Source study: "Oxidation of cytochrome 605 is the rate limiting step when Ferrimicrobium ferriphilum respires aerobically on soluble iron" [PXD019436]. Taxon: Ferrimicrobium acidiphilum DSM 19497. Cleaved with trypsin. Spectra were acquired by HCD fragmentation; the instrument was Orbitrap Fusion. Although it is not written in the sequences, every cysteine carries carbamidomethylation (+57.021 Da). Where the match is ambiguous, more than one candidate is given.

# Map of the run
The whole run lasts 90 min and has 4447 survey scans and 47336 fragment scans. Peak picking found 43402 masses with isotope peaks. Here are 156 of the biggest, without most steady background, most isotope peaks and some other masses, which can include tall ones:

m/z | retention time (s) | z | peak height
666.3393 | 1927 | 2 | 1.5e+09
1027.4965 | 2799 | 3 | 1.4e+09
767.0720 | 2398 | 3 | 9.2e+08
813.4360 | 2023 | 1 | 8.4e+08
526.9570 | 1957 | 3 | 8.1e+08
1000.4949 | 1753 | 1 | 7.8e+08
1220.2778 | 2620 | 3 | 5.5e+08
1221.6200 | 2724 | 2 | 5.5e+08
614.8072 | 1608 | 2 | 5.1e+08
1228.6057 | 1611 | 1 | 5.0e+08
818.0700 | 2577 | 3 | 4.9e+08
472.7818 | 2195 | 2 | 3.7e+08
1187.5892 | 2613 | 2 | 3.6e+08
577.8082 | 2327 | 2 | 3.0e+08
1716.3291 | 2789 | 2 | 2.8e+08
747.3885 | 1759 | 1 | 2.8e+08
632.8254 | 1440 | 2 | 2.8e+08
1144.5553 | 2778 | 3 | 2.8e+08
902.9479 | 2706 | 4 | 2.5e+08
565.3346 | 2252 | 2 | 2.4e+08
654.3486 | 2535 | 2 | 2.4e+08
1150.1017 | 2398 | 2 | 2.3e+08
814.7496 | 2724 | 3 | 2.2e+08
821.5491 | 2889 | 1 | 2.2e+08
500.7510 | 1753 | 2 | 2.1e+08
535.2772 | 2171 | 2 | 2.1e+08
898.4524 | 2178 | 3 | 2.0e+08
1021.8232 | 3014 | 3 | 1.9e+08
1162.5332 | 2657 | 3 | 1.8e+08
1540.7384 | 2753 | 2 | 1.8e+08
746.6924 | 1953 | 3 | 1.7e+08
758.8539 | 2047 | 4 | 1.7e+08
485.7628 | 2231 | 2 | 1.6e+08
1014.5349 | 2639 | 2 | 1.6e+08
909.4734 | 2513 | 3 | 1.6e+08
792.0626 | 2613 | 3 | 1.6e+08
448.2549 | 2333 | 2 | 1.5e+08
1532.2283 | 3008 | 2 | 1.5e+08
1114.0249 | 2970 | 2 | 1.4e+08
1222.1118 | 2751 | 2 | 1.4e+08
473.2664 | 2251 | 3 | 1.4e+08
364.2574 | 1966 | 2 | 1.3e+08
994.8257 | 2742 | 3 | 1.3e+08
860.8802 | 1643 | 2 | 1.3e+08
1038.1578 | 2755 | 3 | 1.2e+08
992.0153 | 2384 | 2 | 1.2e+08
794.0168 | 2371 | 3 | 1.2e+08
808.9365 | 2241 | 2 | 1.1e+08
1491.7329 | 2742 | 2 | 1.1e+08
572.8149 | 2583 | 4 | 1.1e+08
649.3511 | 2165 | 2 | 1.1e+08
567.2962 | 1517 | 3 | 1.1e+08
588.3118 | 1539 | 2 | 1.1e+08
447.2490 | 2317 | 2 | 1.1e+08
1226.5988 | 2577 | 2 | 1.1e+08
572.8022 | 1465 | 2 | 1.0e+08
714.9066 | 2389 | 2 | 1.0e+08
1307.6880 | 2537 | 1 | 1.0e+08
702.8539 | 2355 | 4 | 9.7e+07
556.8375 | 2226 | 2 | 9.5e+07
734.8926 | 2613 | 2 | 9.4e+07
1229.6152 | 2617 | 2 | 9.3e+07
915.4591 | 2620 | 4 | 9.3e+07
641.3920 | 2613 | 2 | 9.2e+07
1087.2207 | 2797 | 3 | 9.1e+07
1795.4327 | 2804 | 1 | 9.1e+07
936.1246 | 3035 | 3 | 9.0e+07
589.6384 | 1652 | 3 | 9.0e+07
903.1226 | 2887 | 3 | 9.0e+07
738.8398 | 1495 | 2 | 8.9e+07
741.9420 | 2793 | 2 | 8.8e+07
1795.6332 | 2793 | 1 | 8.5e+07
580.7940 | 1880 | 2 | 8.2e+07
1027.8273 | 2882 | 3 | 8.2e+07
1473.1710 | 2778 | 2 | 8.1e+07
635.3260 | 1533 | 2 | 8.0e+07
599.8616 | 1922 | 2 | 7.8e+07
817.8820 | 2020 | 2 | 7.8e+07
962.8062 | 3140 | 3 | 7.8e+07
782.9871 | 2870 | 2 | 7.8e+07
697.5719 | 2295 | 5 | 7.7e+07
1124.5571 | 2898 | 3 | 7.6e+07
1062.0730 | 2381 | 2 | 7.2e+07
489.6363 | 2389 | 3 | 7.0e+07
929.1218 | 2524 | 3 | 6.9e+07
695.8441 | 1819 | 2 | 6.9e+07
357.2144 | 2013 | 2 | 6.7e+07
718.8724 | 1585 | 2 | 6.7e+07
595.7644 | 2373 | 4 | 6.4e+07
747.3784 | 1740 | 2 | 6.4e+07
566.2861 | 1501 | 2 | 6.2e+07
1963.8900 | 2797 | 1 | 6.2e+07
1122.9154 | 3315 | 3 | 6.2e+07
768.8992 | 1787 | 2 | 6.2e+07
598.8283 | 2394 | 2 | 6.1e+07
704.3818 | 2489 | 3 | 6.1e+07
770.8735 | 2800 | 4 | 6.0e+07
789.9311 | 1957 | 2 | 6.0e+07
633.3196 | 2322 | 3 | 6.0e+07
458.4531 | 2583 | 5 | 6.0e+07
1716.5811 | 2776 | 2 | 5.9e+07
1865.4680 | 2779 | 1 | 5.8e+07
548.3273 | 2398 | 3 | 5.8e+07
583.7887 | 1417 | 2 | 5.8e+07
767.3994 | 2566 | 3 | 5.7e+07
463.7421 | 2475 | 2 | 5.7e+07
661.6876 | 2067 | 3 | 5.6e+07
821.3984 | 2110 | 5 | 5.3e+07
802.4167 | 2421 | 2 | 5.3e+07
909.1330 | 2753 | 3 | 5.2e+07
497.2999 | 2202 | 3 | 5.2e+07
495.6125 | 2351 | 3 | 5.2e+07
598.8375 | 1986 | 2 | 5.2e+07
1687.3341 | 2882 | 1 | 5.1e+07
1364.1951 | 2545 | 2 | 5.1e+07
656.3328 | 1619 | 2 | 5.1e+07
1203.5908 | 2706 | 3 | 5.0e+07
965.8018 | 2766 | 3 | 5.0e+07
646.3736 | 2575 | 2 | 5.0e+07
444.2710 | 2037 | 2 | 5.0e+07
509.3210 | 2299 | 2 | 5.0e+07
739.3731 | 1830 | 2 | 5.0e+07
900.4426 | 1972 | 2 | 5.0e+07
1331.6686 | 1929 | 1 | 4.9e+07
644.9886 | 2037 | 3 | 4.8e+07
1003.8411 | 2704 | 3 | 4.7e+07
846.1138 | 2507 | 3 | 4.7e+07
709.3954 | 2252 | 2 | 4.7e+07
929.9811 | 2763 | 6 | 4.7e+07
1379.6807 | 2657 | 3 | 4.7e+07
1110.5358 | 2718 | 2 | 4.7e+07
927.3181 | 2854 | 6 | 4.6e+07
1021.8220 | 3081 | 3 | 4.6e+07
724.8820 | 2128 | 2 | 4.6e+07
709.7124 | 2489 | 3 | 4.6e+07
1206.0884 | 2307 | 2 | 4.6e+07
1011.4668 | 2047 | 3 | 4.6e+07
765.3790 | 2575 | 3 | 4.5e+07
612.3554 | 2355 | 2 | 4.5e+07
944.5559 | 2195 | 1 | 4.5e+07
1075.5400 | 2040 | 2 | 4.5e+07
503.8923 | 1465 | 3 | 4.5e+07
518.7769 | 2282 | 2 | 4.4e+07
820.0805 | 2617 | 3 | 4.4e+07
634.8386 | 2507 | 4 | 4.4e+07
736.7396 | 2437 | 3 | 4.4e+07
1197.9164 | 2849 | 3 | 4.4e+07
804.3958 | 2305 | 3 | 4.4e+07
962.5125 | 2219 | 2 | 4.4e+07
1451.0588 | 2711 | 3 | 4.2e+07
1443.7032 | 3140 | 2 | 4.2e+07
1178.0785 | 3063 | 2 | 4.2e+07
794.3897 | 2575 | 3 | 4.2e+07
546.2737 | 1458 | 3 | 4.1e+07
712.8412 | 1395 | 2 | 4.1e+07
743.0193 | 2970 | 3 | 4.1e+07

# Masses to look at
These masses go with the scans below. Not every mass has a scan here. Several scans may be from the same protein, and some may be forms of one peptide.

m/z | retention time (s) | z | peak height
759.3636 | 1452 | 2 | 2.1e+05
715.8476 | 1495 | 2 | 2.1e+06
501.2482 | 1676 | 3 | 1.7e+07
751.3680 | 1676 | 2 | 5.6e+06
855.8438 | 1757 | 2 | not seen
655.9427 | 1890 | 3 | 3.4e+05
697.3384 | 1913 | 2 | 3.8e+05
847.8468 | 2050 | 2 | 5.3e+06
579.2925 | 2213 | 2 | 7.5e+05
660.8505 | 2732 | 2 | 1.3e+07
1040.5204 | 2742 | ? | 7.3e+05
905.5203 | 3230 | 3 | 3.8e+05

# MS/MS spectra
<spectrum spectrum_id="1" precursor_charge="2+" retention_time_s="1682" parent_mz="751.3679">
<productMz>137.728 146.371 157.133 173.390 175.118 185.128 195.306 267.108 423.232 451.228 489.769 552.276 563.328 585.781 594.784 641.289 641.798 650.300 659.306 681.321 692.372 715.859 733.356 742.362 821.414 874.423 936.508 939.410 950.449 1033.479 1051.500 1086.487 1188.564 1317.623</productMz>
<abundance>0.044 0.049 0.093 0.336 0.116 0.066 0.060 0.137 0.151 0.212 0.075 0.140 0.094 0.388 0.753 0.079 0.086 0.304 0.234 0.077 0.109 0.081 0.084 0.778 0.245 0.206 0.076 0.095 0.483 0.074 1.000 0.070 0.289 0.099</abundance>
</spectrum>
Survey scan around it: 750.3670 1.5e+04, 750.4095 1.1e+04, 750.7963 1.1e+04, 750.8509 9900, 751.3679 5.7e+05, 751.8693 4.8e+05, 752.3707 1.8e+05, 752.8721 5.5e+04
Rank 1: ALEHTEEEFAAVR (prob. 99%)
Marked peaks: [(175.12, "y1+"), (563.33, "y5+"), (692.37, "y6+"), (821.41, "y7+"), (950.45, "y8+"), (1051.50, "y9+"), (1188.56, "y10+"), (594.78, "y10++"), (1317.62, "y11+"), (659.31, "y11++"), (715.86, "y12++"), (185.13, "b2+"), (451.23, "b4+"), (552.28, "b5+"), (681.32, "b6+"), (939.41, "b8+"), (1086.49, "b9+"), (1033.48, "y9-H2O+"), (585.78, "y10-H2O++"), (650.30, "y11-H2O++"), (157.13, "a2+"), (423.23, "a4+"), (742.36, "precursor-H2O++"), (267.11, "int(EH)")]

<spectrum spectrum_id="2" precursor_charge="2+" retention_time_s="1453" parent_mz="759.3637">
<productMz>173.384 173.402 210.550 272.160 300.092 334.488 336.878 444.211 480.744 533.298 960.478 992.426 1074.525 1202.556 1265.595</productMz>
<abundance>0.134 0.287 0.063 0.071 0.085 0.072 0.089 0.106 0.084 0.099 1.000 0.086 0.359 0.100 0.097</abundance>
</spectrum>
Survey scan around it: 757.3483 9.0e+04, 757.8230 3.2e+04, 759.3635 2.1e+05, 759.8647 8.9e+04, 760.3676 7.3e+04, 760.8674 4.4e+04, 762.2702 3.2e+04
Rank 1: SDLGANPTNDGSTIR (prob. 90%)
Marked peaks: [(533.30, "y5+"), (960.48, "y9+"), (480.74, "y9++"), (1074.53, "y10+"), (444.21, "b5+")]

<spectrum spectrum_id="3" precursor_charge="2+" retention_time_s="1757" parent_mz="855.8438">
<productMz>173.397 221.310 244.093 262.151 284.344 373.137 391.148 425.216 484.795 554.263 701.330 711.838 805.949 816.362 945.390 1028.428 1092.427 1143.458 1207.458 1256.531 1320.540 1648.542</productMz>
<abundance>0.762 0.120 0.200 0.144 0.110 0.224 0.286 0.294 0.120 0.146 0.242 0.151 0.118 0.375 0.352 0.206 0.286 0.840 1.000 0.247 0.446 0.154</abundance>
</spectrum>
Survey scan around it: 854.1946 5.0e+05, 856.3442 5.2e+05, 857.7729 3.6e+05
Rank 1: SSSEIDM(ox)EDFEYSR (prob. 99%)
Marked peaks: [(262.15, "y2+"), (425.22, "y3+"), (554.26, "y4+"), (701.33, "y5+"), (816.36, "y6+"), (945.39, "y7+"), (1092.43, "y8+"), (1207.46, "y9+"), (1320.54, "y10+"), (391.15, "b4+"), (1143.46, "y9-CH4SO+"), (244.09, "b3-H2O+"), (373.14, "b4-H2O+")]

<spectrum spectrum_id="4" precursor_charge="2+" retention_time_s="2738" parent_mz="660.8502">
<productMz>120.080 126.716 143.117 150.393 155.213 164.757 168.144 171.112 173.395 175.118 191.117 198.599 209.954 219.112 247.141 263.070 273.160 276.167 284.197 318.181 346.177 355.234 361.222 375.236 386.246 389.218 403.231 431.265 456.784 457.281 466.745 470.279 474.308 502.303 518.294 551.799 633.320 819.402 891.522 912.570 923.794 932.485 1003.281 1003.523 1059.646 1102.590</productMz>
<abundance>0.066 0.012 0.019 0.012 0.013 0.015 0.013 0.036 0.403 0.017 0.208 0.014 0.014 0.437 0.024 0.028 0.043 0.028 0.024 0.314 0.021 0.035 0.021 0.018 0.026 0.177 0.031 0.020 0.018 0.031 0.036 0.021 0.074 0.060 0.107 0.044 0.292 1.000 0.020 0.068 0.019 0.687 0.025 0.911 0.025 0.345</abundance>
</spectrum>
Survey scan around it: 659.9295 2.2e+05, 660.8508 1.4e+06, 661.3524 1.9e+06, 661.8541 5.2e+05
Rank 1: AFVALWDELTR (prob. 99%)
Marked peaks: [(175.12, "y1+"), (276.17, "y2+"), (518.29, "y4+"), (633.32, "y5+"), (819.40, "y6+"), (932.49, "y7+"), (466.75, "y7++"), (1003.52, "y8+"), (1102.59, "y9+"), (551.80, "y9++"), (219.11, "b2+"), (318.18, "b3+"), (389.22, "b4+"), (502.30, "b5+"), (191.12, "a2+"), (361.22, "a4+"), (474.31, "a5+"), (143.12, "int(VA-CO)"), (171.11, "int(VA)"), (284.20, "int(VAL)"), (431.27, "int(FVAL)"), (470.28, "int(VALW)"), (120.08, "imm F")]

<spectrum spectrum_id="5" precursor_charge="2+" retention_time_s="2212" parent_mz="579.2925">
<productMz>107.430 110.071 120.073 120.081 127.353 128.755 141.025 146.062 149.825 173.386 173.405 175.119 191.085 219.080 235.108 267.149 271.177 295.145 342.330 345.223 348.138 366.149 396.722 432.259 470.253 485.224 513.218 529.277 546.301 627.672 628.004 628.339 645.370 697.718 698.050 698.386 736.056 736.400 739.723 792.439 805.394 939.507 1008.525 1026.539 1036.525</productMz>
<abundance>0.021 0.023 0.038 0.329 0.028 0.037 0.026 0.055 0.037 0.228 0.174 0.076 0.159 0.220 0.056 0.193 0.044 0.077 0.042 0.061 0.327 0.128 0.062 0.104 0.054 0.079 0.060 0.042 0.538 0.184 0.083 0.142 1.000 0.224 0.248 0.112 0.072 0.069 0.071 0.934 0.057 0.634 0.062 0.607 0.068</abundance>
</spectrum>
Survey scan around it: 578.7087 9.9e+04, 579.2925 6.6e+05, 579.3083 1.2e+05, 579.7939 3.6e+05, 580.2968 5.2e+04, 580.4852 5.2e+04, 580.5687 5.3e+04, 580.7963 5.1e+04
Rank 1: MSFFVNSGIR (prob. 99%)
Marked peaks: [(175.12, "y1+"), (345.22, "y3+"), (432.26, "y4+"), (546.30, "y5+"), (645.37, "y6+"), (792.44, "y7+"), (396.72, "y7++"), (939.51, "y8+"), (470.25, "y8++"), (1026.54, "y9+"), (219.08, "b2+"), (366.15, "b3+"), (513.22, "b4+"), (271.18, "y2-NH3+"), (529.28, "y5-NH3+"), (628.34, "y6-NH3+"), (1008.53, "y9-H2O+"), (348.14, "b3-H2O+"), (191.09, "a2+"), (485.22, "a4+"), (235.11, "int(SF)"), (267.15, "int(FF-CO)"), (295.15, "int(FF)"), (120.08, "imm F")]

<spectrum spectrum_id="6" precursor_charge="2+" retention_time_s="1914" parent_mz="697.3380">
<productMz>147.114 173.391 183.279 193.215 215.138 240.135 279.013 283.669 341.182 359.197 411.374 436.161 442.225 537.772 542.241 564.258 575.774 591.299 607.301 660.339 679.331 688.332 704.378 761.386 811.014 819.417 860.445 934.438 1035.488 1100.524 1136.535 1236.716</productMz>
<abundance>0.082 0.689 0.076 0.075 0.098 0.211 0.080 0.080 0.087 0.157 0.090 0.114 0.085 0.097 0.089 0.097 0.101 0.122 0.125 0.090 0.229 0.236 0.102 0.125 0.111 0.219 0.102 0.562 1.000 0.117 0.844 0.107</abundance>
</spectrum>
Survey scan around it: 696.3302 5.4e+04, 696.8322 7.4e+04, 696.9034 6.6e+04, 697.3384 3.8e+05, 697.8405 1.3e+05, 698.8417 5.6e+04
Rank 1: GSLTTDDLSDLEK (prob. 99%)
Marked peaks: [(147.11, "y1+"), (591.30, "y5+"), (704.38, "y6+"), (819.42, "y7+"), (934.44, "y8+"), (1035.49, "y9+"), (1136.54, "y10+"), (359.20, "b4+"), (240.14, "b3-H2O+"), (341.18, "b4-H2O+"), (442.23, "b5-H2O+"), (1100.52, "b11-H2O+"), (688.33, "precursor-H2O++"), (215.14, "int(LT)")]

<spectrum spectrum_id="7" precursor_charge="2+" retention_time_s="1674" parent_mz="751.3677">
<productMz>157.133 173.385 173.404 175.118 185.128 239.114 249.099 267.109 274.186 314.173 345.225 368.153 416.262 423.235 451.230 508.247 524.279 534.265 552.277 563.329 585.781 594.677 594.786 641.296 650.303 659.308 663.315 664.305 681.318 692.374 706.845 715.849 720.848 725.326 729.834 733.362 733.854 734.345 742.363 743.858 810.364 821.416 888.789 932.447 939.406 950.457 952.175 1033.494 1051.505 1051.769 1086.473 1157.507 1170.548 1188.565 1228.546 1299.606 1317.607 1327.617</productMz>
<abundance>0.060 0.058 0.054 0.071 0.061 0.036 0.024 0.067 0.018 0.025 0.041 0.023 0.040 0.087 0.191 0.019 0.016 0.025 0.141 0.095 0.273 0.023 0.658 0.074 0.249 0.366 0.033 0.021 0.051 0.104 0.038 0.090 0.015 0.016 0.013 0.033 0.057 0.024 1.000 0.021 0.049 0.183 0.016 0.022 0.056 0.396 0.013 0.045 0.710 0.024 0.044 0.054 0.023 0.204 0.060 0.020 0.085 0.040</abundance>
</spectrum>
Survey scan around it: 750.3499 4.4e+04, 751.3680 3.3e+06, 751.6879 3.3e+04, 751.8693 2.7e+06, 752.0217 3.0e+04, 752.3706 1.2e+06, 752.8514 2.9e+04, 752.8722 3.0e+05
The same precursor as scan 1 and at about the same time. Shared peaks include scan 1's y7+, y8+, y9+, y10+, y10++, y11+, y11++ and y12++.
Rank 1: ALEHTEEEFAAVR (prob. 99%)
Marked peaks: [(175.12, "y1+"), (274.19, "y2+"), (345.23, "y3+"), (416.26, "y4+"), (563.33, "y5+"), (692.37, "y6+"), (821.42, "y7+"), (950.46, "y8+"), (1051.51, "y9+"), (1188.57, "y10+"), (594.79, "y10++"), (1317.61, "y11+"), (659.31, "y11++"), (715.85, "y12++"), (185.13, "b2+"), (314.17, "b3+"), (451.23, "b4+"), (552.28, "b5+"), (681.32, "b6+"), (810.36, "b7+"), (939.41, "b8+"), (1086.47, "b9+"), (1157.51, "b10+"), (1228.55, "b11+"), (1327.62, "b12+"), (932.45, "y8-H2O+"), (1033.49, "y9-H2O+"), (1170.55, "y10-H2O+"), (585.78, "y10-H2O++"), (1299.61, "y11-H2O+"), (650.30, "y11-H2O++"), (706.85, "y12-H2O++"), (534.27, "b5-H2O+"), (663.32, "b6-H2O+"), (157.13, "a2+"), (423.24, "a4+"), (524.28, "a5+"), (742.36, "precursor-H2O++"), (239.11, "int(HT)"), (249.10, "int(EH-H2O)"), (267.11, "int(EH)")]

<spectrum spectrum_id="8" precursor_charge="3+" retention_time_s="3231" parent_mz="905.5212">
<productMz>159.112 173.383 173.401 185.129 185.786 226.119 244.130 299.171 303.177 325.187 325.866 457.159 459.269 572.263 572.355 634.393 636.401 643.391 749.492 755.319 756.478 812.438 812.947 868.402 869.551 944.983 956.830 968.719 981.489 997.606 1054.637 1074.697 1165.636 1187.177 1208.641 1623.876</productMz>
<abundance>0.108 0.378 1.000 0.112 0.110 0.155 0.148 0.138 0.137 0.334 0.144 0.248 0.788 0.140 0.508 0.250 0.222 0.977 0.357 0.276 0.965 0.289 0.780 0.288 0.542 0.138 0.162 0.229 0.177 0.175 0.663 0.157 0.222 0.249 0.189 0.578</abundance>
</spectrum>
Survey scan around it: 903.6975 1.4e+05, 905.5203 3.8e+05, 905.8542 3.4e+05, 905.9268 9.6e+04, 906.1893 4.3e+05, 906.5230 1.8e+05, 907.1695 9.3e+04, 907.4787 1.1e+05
Rank 1: GVSVPVIVGGIIPEDDIGQLIALGVQR (prob. 90%)
Marked peaks: [(303.18, "y2+"), (459.27, "y4+"), (572.36, "y5+"), (643.39, "y6+"), (756.48, "y7+"), (869.55, "y8+"), (997.61, "y9+"), (1054.64, "y10+"), (1623.88, "y15+"), (812.44, "y15++"), (244.13, "b3+"), (226.12, "b3-H2O+"), (325.19, "b4-H2O+"), (634.39, "b7-H2O+"), (185.13, "int(IA)"), (299.17, "int(IGQ)"), (457.16, "int(PEDD)")]

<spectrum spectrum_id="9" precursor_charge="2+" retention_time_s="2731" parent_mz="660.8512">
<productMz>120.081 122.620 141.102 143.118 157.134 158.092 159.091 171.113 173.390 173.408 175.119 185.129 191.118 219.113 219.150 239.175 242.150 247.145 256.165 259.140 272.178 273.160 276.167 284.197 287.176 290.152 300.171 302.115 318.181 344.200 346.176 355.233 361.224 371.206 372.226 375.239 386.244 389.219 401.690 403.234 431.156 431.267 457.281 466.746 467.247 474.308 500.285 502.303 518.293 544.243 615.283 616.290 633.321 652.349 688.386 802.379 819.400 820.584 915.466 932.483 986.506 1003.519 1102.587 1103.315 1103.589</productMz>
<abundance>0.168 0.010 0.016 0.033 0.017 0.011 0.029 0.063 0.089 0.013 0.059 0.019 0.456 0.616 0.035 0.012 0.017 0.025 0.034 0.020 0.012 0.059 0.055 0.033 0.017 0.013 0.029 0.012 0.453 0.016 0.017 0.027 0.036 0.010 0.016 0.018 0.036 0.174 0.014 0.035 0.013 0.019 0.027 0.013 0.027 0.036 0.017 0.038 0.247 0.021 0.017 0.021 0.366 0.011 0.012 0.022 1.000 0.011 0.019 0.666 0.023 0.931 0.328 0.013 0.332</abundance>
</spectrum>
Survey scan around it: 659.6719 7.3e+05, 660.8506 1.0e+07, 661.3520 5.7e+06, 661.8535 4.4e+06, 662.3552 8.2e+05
The same precursor as scan 4 and at about the same time. Recurring here: scan 4's y2+, y4+, y5+, y6+, y7+, y7++, y8+ and y9+.
Rank 1: AFVALWDELTR (prob. 99%)
Marked peaks: [(175.12, "y1+"), (276.17, "y2+"), (518.29, "y4+"), (633.32, "y5+"), (819.40, "y6+"), (932.48, "y7+"), (466.75, "y7++"), (1003.52, "y8+"), (1102.59, "y9+"), (219.11, "b2+"), (318.18, "b3+"), (389.22, "b4+"), (502.30, "b5+"), (688.39, "b6+"), (158.09, "y1-NH3+"), (259.14, "y2-NH3+"), (372.23, "y3-NH3+"), (500.29, "y4-H2O+"), (616.29, "y5-NH3+"), (802.38, "y6-NH3+"), (401.69, "y6-NH3++"), (300.17, "b3-H2O+"), (371.21, "b4-H2O+"), (191.12, "a2+"), (361.22, "a4+"), (474.31, "a5+"), (143.12, "int(VA-CO)"), (157.13, "int(AL-CO)"), (171.11, "int(VA)"), (185.13, "int(AL)"), (219.15, "int(FV-CO)"), (247.15, "int(FV)"), (284.20, "int(VAL)"), (302.12, "int(WD)"), (431.16, "int(WDE)"), (431.27, "int(FVAL)"), (544.24, "int(LWDE)"), (120.08, "imm F"), (159.09, "imm W"), (1103.59, "y9+ 13C")]

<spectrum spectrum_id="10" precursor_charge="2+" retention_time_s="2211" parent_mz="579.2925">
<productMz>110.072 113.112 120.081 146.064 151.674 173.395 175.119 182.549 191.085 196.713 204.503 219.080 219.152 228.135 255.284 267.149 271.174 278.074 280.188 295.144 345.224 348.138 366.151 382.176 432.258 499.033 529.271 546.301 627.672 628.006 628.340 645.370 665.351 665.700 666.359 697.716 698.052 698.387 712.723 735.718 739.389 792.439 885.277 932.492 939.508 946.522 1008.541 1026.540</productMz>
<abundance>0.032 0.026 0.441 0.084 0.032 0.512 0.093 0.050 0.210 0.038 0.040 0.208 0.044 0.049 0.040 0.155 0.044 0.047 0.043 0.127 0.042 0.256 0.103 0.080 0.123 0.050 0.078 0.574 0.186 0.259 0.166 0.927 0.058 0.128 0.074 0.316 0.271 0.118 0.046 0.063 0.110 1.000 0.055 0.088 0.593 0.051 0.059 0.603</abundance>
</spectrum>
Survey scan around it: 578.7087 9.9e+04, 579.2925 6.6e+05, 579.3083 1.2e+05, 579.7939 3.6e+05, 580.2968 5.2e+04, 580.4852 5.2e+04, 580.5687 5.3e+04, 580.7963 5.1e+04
Same precursor as scan 5 and at about the same time. Recurring here: scan 5's y1+, y3+, y4+, y5+, y6+, y7+, y8+ and y9+.
Rank 1: MSFFVNSGIR (prob. 99%)
Marked peaks: [(175.12, "y1+"), (345.22, "y3+"), (432.26, "y4+"), (546.30, "y5+"), (645.37, "y6+"), (792.44, "y7+"), (939.51, "y8+"), (1026.54, "y9+"), (219.08, "b2+"), (366.15, "b3+"), (271.17, "y2-NH3+"), (529.27, "y5-NH3+"), (628.34, "y6-NH3+"), (348.14, "b3-H2O+"), (191.09, "a2+"), (267.15, "int(FF-CO)"), (295.14, "int(FF)"), (382.18, "int(SFF)"), (120.08, "imm F")]

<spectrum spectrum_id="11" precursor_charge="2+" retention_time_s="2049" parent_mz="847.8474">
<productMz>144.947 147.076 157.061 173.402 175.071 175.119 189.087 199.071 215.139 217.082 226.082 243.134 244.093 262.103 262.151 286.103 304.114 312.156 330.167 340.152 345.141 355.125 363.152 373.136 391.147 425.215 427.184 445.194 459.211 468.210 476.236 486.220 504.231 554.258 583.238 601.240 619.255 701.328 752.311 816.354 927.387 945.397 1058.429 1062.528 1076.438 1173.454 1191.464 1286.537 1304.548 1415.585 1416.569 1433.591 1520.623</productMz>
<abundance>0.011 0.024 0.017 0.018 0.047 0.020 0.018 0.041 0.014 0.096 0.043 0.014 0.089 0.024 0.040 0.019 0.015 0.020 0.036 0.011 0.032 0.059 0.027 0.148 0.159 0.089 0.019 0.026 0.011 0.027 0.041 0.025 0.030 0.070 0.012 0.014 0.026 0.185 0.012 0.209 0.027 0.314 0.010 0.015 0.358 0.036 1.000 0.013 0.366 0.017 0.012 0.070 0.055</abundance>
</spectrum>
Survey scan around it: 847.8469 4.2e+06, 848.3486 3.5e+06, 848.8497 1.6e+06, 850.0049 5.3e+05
Relative to scan 3, the neutral mass is about 15.99 Da lighter. Shared peaks include scan 3's b4+, y2+, y3+, y4+, y5+, y6+ and y7+. Moved by the same mass: scan 3's y8+ to 1076.44, y9+ to 1191.46, y10+ to 1304.55.
Rank 1: SSSEIDMEDFEYSR (prob. 99%)
Marked peaks: [(175.12, "y1+"), (262.15, "y2+"), (425.22, "y3+"), (554.26, "y4+"), (701.33, "y5+"), (816.35, "y6+"), (945.40, "y7+"), (1076.44, "y8+"), (1191.46, "y9+"), (1304.55, "y10+"), (1433.59, "y11+"), (1520.62, "y12+"), (175.07, "b2+"), (262.10, "b3+"), (391.15, "b4+"), (504.23, "b5+"), (619.26, "b6+"), (927.39, "y7-H2O+"), (1058.43, "y8-H2O+"), (1173.45, "y9-H2O+"), (1286.54, "y10-H2O+"), (1415.59, "y11-H2O+"), (1416.57, "y11-NH3+"), (157.06, "b2-H2O+"), (244.09, "b3-H2O+"), (373.14, "b4-H2O+"), (486.22, "b5-H2O+"), (147.08, "a2+"), (363.15, "a4+"), (476.24, "a5+"), (189.09, "int(SE-CO)"), (199.07, "int(SE-H2O)"), (215.14, "int(EI-CO)"), (217.08, "int(SE)"), (243.13, "int(EI)"), (286.10, "int(SSE-H2O)"), (304.11, "int(SSE)"), (312.16, "int(SEI-H2O)"), (330.17, "int(SEI)"), (445.19, "int(SEID)")]

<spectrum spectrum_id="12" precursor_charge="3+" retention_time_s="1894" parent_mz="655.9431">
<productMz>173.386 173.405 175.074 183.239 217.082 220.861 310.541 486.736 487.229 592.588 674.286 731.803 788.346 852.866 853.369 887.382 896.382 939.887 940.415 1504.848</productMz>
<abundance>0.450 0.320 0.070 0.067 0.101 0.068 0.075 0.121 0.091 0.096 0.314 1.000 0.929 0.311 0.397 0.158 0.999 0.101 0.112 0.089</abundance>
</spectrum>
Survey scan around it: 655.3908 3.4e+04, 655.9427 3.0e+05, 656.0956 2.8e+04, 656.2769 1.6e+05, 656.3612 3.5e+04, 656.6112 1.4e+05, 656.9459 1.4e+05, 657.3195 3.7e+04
Rank 1: SSSEIDMEDFEYSRDR (prob. 90%)
Marked peaks: [(486.74, "y7++"), (674.29, "y10++"), (731.80, "y11++"), (788.35, "y12++"), (852.87, "y13++"), (896.38, "y14++"), (939.89, "y15++"), (175.07, "b2+"), (887.38, "y14-H2O++"), (217.08, "int(SE)"), (853.37, "y13++ 13C")]

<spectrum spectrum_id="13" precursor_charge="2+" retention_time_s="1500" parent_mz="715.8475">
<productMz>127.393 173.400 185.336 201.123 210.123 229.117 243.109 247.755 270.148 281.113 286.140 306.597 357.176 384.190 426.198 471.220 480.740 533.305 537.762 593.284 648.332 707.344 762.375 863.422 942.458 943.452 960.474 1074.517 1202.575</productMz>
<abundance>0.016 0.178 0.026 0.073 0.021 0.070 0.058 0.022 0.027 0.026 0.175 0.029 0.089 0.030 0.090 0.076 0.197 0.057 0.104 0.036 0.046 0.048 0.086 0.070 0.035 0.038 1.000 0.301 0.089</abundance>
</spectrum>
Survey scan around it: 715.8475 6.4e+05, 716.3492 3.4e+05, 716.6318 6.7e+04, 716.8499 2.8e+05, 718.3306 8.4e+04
Compared with scan 2, this peptide measures about 87.03 Da lighter. The peaks in common include that scan's y5+, y9+, y9++ and y10+. Shifted by that mass: that scan's b5+ to 357.18 (b4+ here).
Rank 1: DLGANPTNDGSTIR (prob. 99%)
Marked peaks: [(533.31, "y5+"), (648.33, "y6+"), (762.38, "y7+"), (863.42, "y8+"), (960.47, "y9+"), (480.74, "y9++"), (1074.52, "y10+"), (537.76, "y10++"), (1202.58, "y12+"), (229.12, "b2+"), (286.14, "b3+"), (357.18, "b4+"), (471.22, "b5+"), (942.46, "y9-H2O+"), (943.45, "y9-NH3+"), (593.28, "y12-NH3++"), (201.12, "a2+"), (243.11, "int(GAN)"), (384.19, "int(ANPT)")]

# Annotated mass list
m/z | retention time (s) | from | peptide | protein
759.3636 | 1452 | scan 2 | SDLGANPTNDGSTIR | frr
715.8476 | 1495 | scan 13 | DLGANPTNDGSTIR | frr
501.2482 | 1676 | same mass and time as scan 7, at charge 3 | ALEHTEEEFAAVR | frr
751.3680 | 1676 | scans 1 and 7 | ALEHTEEEFAAVR | frr
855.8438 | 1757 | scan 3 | SSSEIDM(ox)EDFEYSR | ftsH1
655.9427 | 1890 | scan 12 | SSSEIDMEDFEYSRDR | ftsH1
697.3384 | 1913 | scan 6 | GSLTTDDLSDLEK | frr
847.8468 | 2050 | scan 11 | SSSEIDMEDFEYSR | ftsH1
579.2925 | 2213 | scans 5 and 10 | MSFFVNSGIR | scpA2
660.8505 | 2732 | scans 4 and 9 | AFVALWDELTR | scpA2
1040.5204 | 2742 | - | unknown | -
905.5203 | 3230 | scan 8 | GVSVPVIVGGIIPEDDIGQLIALGVQR | scpA2

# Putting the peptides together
- Scans 1, 2, 6, 7 and 13: 4 peptides of Ribosome-recycling factor (frr, A0A0D8FWE9). These scans cover residues 21-33, 90-104 and 151-163 of its 190 residues.
- Scans 3, 11 and 12: 2 peptides of ATP-dependent zinc metalloprotease FtsH (ftsH1, A0A0D8FZ00). These scans cover residues 420-435 of its 679 residues.
- Scans 4, 5, 8, 9 and 10: 3 peptides of Methylmalonyl-CoA mutase (scpA2, A0A0D8FXC8). These scans cover residues 216-225, 235-245 and 606-632 of its 661 residues.